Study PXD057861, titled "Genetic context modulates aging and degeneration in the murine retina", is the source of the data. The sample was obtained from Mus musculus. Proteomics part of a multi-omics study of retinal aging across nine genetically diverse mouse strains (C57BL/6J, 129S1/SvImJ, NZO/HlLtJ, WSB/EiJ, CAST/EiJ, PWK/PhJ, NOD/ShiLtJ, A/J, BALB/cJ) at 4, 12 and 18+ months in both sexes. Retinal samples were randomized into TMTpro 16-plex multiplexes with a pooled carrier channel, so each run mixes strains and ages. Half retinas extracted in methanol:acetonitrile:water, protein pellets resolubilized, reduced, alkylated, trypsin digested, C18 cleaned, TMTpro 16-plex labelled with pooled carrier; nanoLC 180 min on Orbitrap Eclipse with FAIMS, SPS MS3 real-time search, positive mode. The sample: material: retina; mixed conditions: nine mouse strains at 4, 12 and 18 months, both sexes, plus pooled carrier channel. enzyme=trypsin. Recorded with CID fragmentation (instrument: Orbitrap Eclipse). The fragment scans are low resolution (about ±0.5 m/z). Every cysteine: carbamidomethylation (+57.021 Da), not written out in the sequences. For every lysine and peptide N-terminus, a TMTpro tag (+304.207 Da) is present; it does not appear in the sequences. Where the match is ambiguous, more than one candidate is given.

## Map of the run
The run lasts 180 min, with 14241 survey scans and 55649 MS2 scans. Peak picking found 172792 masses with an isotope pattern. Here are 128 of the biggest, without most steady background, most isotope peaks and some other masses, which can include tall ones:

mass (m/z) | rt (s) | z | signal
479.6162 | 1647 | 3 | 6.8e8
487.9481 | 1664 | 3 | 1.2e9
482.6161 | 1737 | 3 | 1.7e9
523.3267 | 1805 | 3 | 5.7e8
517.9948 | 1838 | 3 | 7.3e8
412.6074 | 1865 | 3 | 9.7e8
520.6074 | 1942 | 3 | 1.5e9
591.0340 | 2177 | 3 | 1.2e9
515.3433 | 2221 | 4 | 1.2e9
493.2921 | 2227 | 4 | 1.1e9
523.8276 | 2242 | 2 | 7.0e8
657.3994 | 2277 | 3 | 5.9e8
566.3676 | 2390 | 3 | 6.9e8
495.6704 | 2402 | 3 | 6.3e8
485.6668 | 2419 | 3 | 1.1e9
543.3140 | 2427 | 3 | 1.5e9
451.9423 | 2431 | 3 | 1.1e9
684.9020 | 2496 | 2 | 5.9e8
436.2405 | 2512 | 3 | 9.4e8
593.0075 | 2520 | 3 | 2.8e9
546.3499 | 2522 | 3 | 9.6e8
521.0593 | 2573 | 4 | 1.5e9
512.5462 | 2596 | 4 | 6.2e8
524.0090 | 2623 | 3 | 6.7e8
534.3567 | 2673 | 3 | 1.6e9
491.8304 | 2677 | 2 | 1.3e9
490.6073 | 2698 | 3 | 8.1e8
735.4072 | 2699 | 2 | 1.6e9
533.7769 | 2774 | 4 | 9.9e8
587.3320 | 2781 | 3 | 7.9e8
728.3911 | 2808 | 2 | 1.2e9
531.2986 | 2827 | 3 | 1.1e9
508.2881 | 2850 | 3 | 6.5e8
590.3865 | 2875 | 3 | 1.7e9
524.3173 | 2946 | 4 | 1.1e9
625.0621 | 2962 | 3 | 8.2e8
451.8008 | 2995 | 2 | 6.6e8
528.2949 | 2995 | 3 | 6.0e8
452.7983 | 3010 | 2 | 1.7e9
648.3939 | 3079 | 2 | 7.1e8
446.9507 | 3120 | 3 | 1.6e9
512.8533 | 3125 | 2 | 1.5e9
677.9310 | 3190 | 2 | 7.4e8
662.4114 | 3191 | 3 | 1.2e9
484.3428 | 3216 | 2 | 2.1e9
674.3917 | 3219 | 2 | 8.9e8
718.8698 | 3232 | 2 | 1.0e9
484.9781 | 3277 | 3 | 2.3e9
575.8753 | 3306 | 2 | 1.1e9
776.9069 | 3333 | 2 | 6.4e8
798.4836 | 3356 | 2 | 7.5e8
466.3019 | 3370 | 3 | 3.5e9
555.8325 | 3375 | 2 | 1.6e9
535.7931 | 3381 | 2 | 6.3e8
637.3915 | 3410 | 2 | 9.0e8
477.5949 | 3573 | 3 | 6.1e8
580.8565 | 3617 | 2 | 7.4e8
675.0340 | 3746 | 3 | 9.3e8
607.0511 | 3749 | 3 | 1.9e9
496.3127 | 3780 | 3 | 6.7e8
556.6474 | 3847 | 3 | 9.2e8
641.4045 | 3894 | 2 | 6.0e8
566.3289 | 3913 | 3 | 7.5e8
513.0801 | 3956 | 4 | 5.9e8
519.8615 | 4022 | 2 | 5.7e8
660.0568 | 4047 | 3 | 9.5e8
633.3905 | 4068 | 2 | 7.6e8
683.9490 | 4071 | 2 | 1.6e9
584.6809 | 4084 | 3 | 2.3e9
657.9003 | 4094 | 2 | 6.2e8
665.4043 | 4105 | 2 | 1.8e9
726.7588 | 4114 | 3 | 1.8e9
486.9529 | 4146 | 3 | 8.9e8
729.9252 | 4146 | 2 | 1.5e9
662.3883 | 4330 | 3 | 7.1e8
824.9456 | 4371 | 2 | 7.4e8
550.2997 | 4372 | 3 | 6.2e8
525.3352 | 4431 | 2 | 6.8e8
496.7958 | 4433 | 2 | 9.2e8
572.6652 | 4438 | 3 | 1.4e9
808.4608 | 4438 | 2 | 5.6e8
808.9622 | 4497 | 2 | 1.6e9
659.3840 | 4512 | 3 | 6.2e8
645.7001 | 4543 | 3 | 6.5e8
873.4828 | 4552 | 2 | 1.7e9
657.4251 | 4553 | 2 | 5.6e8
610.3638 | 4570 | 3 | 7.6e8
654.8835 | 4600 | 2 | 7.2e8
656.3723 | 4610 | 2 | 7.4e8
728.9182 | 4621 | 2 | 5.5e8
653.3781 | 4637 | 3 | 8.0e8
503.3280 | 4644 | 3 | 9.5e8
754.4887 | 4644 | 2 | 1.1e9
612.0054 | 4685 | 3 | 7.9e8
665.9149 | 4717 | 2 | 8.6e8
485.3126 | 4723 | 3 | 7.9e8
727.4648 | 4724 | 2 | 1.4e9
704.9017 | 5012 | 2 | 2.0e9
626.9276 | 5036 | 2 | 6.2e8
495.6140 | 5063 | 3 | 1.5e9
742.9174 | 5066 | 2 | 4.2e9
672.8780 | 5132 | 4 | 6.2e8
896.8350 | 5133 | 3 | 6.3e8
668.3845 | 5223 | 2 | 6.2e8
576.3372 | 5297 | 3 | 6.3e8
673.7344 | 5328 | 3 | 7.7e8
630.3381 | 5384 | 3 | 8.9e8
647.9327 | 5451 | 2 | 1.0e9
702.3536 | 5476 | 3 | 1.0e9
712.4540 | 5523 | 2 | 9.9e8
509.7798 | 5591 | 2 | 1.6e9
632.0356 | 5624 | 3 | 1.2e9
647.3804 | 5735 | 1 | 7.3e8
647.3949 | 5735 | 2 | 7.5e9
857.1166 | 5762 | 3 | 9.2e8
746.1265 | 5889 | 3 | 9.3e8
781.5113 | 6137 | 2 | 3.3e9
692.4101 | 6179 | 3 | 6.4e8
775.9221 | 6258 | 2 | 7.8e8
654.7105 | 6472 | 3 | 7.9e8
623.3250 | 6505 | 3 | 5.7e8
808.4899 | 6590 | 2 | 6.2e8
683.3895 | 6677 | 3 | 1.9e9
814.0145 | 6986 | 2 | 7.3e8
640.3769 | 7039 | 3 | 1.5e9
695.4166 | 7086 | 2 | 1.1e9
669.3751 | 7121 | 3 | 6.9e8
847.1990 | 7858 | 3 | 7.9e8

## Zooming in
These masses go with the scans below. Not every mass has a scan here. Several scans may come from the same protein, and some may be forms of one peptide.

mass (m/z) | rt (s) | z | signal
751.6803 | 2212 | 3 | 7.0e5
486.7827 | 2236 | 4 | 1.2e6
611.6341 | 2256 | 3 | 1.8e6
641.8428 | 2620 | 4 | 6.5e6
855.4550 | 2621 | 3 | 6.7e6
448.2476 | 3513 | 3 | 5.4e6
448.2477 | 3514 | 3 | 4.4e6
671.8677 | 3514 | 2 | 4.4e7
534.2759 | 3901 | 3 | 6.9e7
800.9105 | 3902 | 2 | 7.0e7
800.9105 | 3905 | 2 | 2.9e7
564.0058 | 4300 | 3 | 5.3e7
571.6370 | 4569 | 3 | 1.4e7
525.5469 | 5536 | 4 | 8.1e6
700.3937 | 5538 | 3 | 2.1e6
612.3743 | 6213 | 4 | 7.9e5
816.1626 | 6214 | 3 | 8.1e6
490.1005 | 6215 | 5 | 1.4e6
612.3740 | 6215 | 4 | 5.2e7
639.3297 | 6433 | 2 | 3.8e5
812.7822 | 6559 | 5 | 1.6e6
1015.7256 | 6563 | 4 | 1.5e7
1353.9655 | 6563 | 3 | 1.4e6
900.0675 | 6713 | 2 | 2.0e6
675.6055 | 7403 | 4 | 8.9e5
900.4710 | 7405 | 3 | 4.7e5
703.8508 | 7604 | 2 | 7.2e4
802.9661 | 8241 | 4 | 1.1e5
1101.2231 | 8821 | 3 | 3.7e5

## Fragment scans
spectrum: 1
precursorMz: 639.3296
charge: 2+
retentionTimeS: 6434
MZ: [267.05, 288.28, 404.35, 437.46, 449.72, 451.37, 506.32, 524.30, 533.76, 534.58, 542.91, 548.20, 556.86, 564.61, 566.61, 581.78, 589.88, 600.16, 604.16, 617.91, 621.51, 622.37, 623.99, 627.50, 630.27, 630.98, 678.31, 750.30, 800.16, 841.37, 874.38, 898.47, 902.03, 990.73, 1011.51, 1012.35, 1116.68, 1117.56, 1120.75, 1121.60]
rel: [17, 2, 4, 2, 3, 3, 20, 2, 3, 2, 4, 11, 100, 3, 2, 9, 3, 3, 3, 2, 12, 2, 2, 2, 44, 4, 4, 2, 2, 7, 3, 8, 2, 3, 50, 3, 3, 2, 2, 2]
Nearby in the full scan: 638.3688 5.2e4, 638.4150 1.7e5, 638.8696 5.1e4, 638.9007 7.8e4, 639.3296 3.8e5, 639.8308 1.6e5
Peptide matches:
1. VCNYGLTF (confidence 0.99)
Protein: Non-selective voltage-gated ion channel VDAC3 (Vdac3, Q60931)
Annotation: 267.05 -> y2; 404.35 -> b1; 600.16 -> y5; 630.27 -> precursor-H2O²⁺; 678.31 -> b3; 841.37 -> b4; 874.38 -> y7; 898.47 -> b5; 1011.51 -> b6; 1012.35 -> b6 M+1

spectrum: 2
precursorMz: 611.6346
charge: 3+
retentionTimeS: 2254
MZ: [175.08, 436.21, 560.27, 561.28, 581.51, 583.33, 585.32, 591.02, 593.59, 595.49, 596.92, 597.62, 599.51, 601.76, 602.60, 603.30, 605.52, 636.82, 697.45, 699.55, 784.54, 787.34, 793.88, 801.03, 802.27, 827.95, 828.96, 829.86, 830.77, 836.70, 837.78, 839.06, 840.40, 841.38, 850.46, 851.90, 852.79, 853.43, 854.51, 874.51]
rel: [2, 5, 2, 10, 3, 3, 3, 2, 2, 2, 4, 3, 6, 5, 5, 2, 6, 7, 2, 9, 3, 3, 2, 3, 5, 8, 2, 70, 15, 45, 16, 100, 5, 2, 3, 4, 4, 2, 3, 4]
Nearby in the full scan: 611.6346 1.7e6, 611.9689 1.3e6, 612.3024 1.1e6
Peptide matches:
1. MFGGSGTSSRPSSN(deam)R (confidence 0.98)
Protein: Vimentin (Vim, P20152)
Annotation: 175.08 -> y1; 436.21 -> b1; 561.28 -> y5; 583.33 -> b2; 636.82 -> b10²⁺; 697.45 -> b4; 699.55 -> y14²⁺; 784.54 -> b5; 829.86 -> b14²⁺

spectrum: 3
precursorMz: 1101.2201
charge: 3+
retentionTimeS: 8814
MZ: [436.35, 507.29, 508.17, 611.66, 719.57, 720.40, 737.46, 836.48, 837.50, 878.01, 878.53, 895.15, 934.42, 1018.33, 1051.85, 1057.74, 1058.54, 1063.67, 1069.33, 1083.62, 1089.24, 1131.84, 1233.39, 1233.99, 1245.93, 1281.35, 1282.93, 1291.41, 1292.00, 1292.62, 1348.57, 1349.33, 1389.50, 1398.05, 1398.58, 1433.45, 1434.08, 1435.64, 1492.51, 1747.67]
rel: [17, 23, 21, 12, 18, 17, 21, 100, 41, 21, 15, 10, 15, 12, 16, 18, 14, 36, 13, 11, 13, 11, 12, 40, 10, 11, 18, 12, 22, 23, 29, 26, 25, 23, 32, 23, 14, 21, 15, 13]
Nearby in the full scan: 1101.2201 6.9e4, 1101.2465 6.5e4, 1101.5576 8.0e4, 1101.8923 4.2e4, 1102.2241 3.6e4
Peptide matches:
1. ITAFVPNDGCLN(deam)FIEENDEVLVAGFGR (confidence 0.25)
2. ITAFVPN(deam)DGCLNFIEENDEVLVAGFGR (confidence 0.20)
Positional isomers that this scan does not fully resolve.
Protein: Small ribosomal subunit protein uS12 (Rps23, P62267), if the peptide is right
Annotation for the first candidate: 436.35 -> y4; 507.29 -> y5; 719.57 -> y7; 737.46 -> b4; 836.48 -> b5; 837.50 -> b5 M+1; 878.01 -> b13²⁺; 934.42 -> b14²⁺; 1063.67 -> b16²⁺; 1233.99 -> y22²⁺; 1282.93 -> y23²⁺ or b20-H2O²⁺; 1292.00 -> b20²⁺; 1389.50 -> b22-H2O²⁺; 1398.58 -> b22²⁺

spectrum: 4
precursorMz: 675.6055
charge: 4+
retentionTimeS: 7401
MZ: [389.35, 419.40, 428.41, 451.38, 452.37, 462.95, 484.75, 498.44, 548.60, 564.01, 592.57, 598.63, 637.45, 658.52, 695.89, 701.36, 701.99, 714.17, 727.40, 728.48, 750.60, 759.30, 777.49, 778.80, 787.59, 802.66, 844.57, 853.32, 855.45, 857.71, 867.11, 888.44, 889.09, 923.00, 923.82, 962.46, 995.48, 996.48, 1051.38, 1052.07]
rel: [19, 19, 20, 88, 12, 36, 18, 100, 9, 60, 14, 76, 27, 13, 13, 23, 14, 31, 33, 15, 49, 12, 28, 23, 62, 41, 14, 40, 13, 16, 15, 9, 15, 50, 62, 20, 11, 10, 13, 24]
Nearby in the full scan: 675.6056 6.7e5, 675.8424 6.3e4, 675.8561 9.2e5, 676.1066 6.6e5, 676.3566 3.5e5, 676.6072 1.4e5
Peptide matches:
1. ATSNVFAMFDQSQIQEFK (confidence 0.99)
Protein: Myosin regulatory light chain 12B (Myl12b, Q3THE2) (or a close relative)
Annotation: 428.41 -> y4²⁺; 451.38 -> y1; 452.37 -> y1 M+1; 592.57 -> y7²⁺; 598.63 -> y2; 637.45 -> b9²⁺; 714.17 -> y9²⁺; 727.40 -> y3; 728.48 -> y3 M+1; 759.30 -> b11²⁺ or b5-H2O; 777.49 -> b5; 787.59 -> y10²⁺; 802.66 -> b12²⁺; 853.32 -> y11²⁺; 855.45 -> y4; 857.71 -> b13-H2O²⁺; 888.44 -> y12²⁺; 923.00 -> b14²⁺; 962.46 -> y13²⁺; 995.48 -> b7

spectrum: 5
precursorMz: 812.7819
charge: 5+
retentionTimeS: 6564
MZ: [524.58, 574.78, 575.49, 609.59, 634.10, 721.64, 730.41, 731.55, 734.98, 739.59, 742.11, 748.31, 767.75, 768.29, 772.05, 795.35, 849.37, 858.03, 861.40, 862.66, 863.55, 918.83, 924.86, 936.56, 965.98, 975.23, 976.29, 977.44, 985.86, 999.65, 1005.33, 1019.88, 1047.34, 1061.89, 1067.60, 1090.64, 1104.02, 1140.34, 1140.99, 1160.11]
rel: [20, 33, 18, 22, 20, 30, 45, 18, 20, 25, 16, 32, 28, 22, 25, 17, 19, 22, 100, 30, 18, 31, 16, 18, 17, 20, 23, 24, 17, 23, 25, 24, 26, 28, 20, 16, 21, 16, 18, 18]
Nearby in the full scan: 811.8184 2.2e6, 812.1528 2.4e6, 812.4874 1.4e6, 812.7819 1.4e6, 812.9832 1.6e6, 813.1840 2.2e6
Peptide matches:
1. DNLTLWTSDMQGDGEEQNKEALQDVEDENQ (confidence 0.90)
Protein: 14-3-3 protein epsilon (Ywhae, P62259)
Annotation: 574.78 -> b7²⁺; 634.10 -> y5; 730.41 -> b4-H2O; 731.55 -> b4-H2O M+1; 748.31 -> b4; 861.40 -> b5; 918.83 -> y13²⁺; 976.29 -> y8; 1047.34 -> b6 or y15²⁺; 1104.02 -> b17-H2O²⁺

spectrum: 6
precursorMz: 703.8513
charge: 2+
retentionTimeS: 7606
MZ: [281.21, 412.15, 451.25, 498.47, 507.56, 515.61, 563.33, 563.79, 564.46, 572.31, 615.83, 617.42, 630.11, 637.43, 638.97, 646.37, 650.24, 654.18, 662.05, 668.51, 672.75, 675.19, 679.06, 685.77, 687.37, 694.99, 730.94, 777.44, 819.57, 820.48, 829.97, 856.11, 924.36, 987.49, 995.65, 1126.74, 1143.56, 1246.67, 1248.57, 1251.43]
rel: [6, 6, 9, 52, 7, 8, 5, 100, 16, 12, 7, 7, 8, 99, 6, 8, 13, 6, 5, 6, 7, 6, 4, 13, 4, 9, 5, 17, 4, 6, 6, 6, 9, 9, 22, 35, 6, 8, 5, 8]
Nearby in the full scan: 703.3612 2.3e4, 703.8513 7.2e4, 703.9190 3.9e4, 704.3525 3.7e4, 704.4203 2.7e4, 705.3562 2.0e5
Peptide matches:
1. ATSNVFAMFD (confidence 0.99)
Protein: Myosin regulatory light chain 12B (Myl12b, Q3THE2) (or a close relative)
Annotation: 281.21 -> y2; 412.15 -> y3; 564.46 -> b3; 630.11 -> y5; 650.24 -> a4; 694.99 -> precursor-H2O²⁺; 777.44 -> b5; 924.36 -> b6; 995.65 -> b7; 1126.74 -> b8

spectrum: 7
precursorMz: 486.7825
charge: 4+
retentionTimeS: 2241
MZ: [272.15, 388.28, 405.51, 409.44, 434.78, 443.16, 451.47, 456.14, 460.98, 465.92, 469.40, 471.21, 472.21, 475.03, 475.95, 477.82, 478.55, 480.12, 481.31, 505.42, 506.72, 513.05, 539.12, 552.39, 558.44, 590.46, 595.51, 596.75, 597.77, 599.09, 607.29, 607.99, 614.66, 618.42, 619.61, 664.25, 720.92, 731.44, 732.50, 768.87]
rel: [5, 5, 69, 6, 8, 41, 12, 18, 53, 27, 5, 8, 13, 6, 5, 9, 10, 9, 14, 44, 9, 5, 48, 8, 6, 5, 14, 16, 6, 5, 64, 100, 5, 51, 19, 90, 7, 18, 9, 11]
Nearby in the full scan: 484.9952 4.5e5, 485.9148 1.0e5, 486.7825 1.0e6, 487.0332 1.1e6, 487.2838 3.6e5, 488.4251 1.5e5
Peptide matches:
1. TVILHDRPEVAHPR (confidence 0.99)
Protein: SAFB-like transcription modulator (Sltm, Q8CH25)
Annotation: 272.15 -> y2; 405.51 -> y10³⁺; 434.78 -> b5²⁺; 443.16 -> y11³⁺; 456.14 -> b9³⁺; 472.21 -> y8-H2O²⁺; 480.12 -> y4; 481.31 -> y8²⁺; 505.42 -> b2; 539.12 -> y9²⁺; 590.46 -> a3; 607.29 -> y10²⁺; 618.42 -> b3; 619.61 -> b3 M+1; 664.25 -> y11²⁺; 731.44 -> b4; 732.50 -> b4 M+1; 768.87 -> b11²⁺

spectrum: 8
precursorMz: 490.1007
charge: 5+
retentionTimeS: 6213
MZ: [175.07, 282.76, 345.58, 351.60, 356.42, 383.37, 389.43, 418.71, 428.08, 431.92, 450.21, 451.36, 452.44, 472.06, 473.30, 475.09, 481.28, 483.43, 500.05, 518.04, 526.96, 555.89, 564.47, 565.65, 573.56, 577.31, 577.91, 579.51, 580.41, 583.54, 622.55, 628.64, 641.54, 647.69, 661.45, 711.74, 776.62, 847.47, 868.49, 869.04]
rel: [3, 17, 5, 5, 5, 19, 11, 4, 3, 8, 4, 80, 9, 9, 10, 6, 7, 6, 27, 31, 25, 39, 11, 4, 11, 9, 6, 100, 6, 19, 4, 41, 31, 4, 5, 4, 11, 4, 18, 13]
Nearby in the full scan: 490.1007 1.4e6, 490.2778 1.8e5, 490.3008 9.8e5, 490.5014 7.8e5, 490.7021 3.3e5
Peptide matches:
1. KVESLQEEIAFLK (confidence 0.99)
Protein: Vimentin (Vim, P20152)
Annotation: 282.76 -> y2²⁺; 356.42 -> y3²⁺; 418.71 -> b2²⁺; 451.36 -> y1; 452.44 -> y1 M+1; 483.43 -> b3²⁺; 526.96 -> b4²⁺; 564.47 -> y2; 565.65 -> y2 M+1; 577.31 -> y7²⁺; 583.54 -> b5²⁺; 641.54 -> y8²⁺; 647.69 -> b6²⁺; 776.62 -> b8²⁺; 868.49 -> b10²⁺

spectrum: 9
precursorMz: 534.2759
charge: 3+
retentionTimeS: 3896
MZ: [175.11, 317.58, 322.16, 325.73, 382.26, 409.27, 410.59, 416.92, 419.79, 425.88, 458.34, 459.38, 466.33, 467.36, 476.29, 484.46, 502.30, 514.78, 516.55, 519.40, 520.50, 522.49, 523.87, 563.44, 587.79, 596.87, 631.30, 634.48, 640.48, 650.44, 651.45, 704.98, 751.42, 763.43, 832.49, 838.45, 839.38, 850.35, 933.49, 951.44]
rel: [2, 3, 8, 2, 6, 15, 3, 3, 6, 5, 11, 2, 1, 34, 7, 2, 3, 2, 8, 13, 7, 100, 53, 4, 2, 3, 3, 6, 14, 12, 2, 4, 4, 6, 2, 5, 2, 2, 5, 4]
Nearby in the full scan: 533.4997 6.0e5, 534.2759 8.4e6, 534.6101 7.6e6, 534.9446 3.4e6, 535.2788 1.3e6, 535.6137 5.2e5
Peptide matches:
1. EEAESTLQSFR (confidence 0.99)
Protein: Vimentin (Vim, P20152)
Annotation: 175.11 -> y1; 322.16 -> y2; 325.73 -> y5²⁺; 409.27 -> y3; 416.92 -> b5-H2O²⁺; 419.79 -> y7²⁺; 425.88 -> b5²⁺; 467.36 -> b6-H2O²⁺; 476.29 -> b6²⁺; 484.46 -> y8²⁺; 519.40 -> y4-H2O; 523.87 -> b7-H2O²⁺; 563.44 -> b2; 596.87 -> b8²⁺; 634.48 -> b3; 640.48 -> b9²⁺; 650.44 -> y5; 651.45 -> y5 M+1; 704.98 -> b10-H2O²⁺; 751.42 -> y6; 763.43 -> b4; 838.45 -> y7; 839.38 -> y7 M+1; 850.35 -> b5; 933.49 -> b6-H2O; 951.44 -> b6

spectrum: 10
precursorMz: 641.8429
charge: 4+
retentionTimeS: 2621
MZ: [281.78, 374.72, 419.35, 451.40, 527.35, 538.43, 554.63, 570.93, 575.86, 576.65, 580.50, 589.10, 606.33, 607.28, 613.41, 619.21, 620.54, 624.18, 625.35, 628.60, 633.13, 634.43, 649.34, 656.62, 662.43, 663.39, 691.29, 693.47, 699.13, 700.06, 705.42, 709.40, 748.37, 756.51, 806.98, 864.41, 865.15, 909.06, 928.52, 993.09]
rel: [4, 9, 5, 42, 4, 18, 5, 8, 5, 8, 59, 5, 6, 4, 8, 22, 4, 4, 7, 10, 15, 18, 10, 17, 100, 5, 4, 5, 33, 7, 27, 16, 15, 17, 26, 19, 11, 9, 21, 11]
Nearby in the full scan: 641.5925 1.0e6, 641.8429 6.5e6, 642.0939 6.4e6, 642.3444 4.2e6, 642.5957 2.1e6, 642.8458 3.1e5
Peptide matches:
1. ETNVSKEDTDQEEK (confidence 0.99)
Protein: PC4 and SFRS1-interacting protein (Psip1, Q99JF8)
Annotation: 374.72 -> b4²⁺; 419.35 -> y4²⁺; 451.40 -> y1; 527.35 -> y6²⁺; 575.86 -> y7-H2O²⁺; 580.50 -> y2; 606.33 -> y10³⁺; 634.43 -> b6²⁺; 649.34 -> b3 or y8²⁺; 699.13 -> b7²⁺; 709.40 -> y3; 748.37 -> b4; 756.51 -> b8²⁺; 806.98 -> b9²⁺; 864.41 -> b10²⁺; 909.06 -> y10²⁺; 928.52 -> b11²⁺; 993.09 -> b12²⁺

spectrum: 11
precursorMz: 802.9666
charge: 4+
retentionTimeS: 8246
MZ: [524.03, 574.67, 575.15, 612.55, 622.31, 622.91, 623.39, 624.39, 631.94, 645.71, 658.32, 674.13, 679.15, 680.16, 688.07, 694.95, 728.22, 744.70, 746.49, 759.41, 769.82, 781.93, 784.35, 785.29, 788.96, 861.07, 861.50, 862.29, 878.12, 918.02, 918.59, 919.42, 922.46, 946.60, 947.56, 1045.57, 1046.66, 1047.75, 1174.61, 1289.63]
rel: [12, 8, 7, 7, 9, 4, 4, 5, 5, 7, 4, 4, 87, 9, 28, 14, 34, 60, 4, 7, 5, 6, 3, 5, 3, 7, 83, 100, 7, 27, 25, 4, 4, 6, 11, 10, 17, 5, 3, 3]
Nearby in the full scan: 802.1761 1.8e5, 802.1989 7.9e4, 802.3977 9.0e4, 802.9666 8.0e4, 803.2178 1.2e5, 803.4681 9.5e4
Peptide matches:
1. LMIQQLETILPGLPQPVATICHK (confidence 0.90)
Protein: Renalase (Rnls, A7RDN6)
Annotation: 688.07 -> b9²⁺; 728.22 -> y10²⁺; 744.70 -> b10²⁺; 861.50 -> y4; 878.12 -> b13²⁺; 918.02 -> y14²⁺; 918.59 -> b5; 919.42 -> b5 M+1; 1174.61 -> b19²⁺

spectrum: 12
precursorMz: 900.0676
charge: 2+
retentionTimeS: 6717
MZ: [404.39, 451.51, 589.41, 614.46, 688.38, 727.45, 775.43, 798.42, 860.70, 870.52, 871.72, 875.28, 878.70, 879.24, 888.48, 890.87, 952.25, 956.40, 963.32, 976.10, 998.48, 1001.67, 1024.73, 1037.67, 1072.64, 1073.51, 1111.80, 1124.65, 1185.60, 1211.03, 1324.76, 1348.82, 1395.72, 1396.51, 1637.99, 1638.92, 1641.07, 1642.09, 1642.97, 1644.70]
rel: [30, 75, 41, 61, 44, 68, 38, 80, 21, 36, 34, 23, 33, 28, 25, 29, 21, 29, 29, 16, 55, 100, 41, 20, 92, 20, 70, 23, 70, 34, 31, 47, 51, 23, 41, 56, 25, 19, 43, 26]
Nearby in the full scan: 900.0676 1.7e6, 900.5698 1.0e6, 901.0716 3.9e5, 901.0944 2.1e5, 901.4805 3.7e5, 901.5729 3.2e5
Peptide matches:
1. VANVSLLALYK (confidence 0.99)
Protein: Small ribosomal subunit protein uS12 (Rps23, P62267)
Annotation: 404.39 -> b1; 451.51 -> y1; 589.41 -> b3; 614.46 -> y2; 688.38 -> b4; 727.45 -> y3; 775.43 -> b5; 798.42 -> y4; 860.70 -> a6; 870.52 -> b6-H2O; 888.48 -> b6; 890.87 -> precursor-H2O²⁺; 1001.67 -> b7; 1024.73 -> y6; 1072.64 -> b8; 1073.51 -> b8 M+1; 1111.80 -> y7; 1185.60 -> b9; 1211.03 -> y8; 1324.76 -> y9; 1348.82 -> b10; 1395.72 -> y10

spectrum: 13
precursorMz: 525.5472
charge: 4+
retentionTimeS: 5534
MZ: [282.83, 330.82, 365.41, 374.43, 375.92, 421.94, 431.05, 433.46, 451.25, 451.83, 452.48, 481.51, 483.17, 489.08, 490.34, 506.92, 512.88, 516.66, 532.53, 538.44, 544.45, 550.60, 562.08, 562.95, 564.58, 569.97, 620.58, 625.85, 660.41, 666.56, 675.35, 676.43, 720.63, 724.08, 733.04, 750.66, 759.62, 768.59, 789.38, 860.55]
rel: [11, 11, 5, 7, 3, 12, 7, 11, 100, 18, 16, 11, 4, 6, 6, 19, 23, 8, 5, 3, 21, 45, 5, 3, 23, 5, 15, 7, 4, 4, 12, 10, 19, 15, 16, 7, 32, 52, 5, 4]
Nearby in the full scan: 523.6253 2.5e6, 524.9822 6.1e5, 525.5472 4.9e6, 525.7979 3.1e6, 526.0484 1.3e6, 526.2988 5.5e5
Peptide matches:
1. QVQSLTCEVDALK (confidence 0.99)
Protein: Vimentin (Vim, P20152)
Annotation: 282.83 -> y2²⁺; 375.92 -> y4²⁺; 433.46 -> b1; 451.25 -> y1; 532.53 -> b2; 564.58 -> y2; 569.97 -> y7²⁺; 620.58 -> y8²⁺; 660.41 -> b3; 666.56 -> b9-H2O²⁺; 675.35 -> b9²⁺; 720.63 -> y10²⁺; 724.08 -> b10-H2O²⁺; 733.04 -> b10²⁺; 750.66 -> y4; 759.62 -> b11-H2O²⁺; 768.59 -> b11²⁺; 860.55 -> b5

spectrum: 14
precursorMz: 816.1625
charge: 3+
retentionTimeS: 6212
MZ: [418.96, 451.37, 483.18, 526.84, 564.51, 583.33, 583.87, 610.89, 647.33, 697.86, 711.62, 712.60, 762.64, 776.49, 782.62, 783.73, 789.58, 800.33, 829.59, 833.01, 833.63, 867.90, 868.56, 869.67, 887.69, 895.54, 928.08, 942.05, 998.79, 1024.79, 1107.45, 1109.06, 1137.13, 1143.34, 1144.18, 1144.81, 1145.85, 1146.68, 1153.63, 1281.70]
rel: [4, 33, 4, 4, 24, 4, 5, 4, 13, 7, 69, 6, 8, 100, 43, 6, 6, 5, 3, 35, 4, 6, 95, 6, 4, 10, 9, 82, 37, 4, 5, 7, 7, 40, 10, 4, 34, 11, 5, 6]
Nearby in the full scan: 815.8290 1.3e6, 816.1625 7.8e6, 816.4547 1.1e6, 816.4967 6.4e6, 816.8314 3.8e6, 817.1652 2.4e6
The same neutral mass as scan 8, at another charge and at about the same time. Recurring here: that scan's b2²⁺, b4²⁺, b6²⁺, b8²⁺, b10²⁺, y1 and y2.
Peptide matches:
1. KVESLQEEIAFLK (confidence 0.99)
Protein: Vimentin (Vim, P20152)
Annotation: 418.96 -> b2²⁺; 451.37 -> y1; 526.84 -> b4²⁺; 564.51 -> y2; 647.33 -> b6²⁺; 697.86 -> y9²⁺; 711.62 -> y3; 712.60 -> y3 M+1; 776.49 -> b8²⁺; 782.62 -> y4; 783.73 -> y4 M+1; 833.01 -> b9²⁺; 868.56 -> b10²⁺; 895.54 -> y5; 942.05 -> b11²⁺; 998.79 -> b12²⁺; 1024.79 -> y6; 1153.63 -> y7; 1281.70 -> y8

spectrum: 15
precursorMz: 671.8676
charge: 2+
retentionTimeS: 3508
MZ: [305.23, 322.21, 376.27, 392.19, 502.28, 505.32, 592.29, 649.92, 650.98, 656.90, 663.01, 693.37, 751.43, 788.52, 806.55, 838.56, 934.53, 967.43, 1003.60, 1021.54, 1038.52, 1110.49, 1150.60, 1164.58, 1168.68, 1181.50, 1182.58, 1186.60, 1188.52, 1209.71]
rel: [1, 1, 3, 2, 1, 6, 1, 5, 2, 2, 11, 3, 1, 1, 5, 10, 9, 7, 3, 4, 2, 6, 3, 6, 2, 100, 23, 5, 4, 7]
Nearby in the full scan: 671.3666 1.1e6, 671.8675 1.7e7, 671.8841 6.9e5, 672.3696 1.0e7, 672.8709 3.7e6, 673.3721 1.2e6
Against scan 9, the neutral mass is about 258.09 Da lighter. The peaks in common include that scan's y2, y6 and y7. Shifted by that mass: scan 9's b3 to 376.27 (b1 here), b4 to 505.32 (b2 here), b5 to 592.29 (b3 here), b6 to 693.37 (b4 here).
Peptide matches:
1. AESTLQSFR (confidence 0.99)
Protein: Vimentin (Vim, P20152)
Annotation: 305.23 -> y2-NH3; 322.21 -> y2; 376.27 -> b1; 392.19 -> y3-NH3; 505.32 -> b2; 592.29 -> b3; 663.01 -> precursor-H2O²⁺; 693.37 -> b4; 751.43 -> y6; 788.52 -> b5-H2O; 806.55 -> b5; 838.56 -> y7; 934.53 -> b6; 967.43 -> y8; 1003.60 -> b7-H2O; 1021.54 -> b7; 1150.60 -> b8-H2O; 1168.68 -> b8

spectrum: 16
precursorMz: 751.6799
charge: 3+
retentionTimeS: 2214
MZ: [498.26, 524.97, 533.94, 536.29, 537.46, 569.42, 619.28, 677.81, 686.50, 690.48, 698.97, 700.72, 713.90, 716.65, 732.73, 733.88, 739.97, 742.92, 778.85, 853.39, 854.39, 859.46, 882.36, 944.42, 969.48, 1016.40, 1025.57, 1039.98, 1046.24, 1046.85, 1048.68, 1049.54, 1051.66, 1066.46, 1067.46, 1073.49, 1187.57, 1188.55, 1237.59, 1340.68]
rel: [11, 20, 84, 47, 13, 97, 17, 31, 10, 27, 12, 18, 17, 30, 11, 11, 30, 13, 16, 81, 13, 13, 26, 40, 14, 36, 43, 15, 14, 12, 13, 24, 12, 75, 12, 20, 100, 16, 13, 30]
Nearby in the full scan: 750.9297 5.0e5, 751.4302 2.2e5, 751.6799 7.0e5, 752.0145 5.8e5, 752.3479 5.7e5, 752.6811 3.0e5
Peptide matches:
1. CAPGYYGNPSQGQPCHR (confidence 0.99)
Protein: Basement membrane-specific heparan sulfate proteoglycan core protein (Hspg2, Q05793)
Annotation: 533.94 -> y9²⁺; 536.29 -> b2; 537.46 -> b2 M+1; 569.42 -> y4; 619.28 -> y11²⁺; 686.50 -> b10²⁺; 690.48 -> b4; 700.72 -> y12²⁺; 778.85 -> b12²⁺; 853.39 -> b5; 854.39 -> b5 M+1; 859.46 -> y15²⁺; 882.36 -> y7; 969.48 -> y8; 1016.40 -> b6; 1039.98 -> b16²⁺; 1066.46 -> y9; 1067.46 -> y9 M+1; 1073.49 -> b7; 1187.57 -> b8; 1188.55 -> b8 M+1; 1237.59 -> y11

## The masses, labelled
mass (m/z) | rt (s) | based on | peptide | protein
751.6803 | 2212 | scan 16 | CAPGYYGNPSQGQPCHR | Hspg2
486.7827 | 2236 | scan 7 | TVILHDRPEVAHPR | Sltm
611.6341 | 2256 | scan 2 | MFGGSGTSSRPSSN(deam)R | Vim
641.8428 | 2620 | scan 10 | ETNVSKEDTDQEEK | Psip1
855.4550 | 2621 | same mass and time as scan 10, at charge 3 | ETNVSKEDTDQEEK | Psip1
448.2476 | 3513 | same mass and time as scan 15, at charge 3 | AESTLQSFR | Vim
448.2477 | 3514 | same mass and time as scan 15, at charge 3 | AESTLQSFR | Vim
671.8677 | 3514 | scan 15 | AESTLQSFR | Vim
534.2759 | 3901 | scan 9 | EEAESTLQSFR | Vim
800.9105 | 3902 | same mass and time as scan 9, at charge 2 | EEAESTLQSFR | Vim
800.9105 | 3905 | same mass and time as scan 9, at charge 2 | EEAESTLQSFR | Vim
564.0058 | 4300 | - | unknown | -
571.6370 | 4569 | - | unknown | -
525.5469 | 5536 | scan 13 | QVQSLTCEVDALK | Vim
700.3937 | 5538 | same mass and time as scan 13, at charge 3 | QVQSLTCEVDALK | Vim
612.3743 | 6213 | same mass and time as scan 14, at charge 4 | KVESLQEEIAFLK | Vim
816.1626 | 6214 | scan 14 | KVESLQEEIAFLK | Vim
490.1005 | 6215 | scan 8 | KVESLQEEIAFLK | Vim
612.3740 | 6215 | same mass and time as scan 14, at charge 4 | KVESLQEEIAFLK | Vim
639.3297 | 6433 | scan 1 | VCNYGLTF | Vdac3
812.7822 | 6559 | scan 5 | DNLTLWTSDMQGDGEEQNKEALQDVEDENQ | Ywhae
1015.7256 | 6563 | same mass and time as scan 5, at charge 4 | DNLTLWTSDMQGDGEEQNKEALQDVEDENQ | Ywhae
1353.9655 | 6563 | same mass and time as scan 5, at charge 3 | DNLTLWTSDMQGDGEEQNKEALQDVEDENQ | Ywhae
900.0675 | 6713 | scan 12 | VANVSLLALYK | Rps23
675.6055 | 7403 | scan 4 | ATSNVFAMFDQSQIQEFK | Myl12b (or a close relative)
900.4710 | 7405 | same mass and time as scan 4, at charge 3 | ATSNVFAMFDQSQIQEFK | Myl12b (or a close relative)
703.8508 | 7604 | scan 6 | ATSNVFAMFD | Myl12b (or a close relative)
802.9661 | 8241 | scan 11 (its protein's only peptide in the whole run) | LMIQQLETILPGLPQPVATICHK | Rnls (rests on one peptide)
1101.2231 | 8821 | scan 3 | ITAFVPNDGCLN(deam)FIEENDEVLVAGFGR (only a guess) | Rps23, if the peptide is right

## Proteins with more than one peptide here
- Scans 2, 8, 9, 13, 14 and 15: 5 peptides of Vimentin (Vim, P20152). These scans cover residues 14-28, 197-207, 223-235 and 322-334 of its 466 residues.
- Scans 4 and 6: 2 peptides of Myosin regulatory light chain 12B (Myl12b, Q3THE2). These scans cover residues 18-35 of its 172 residues. Each could also come from a close relative.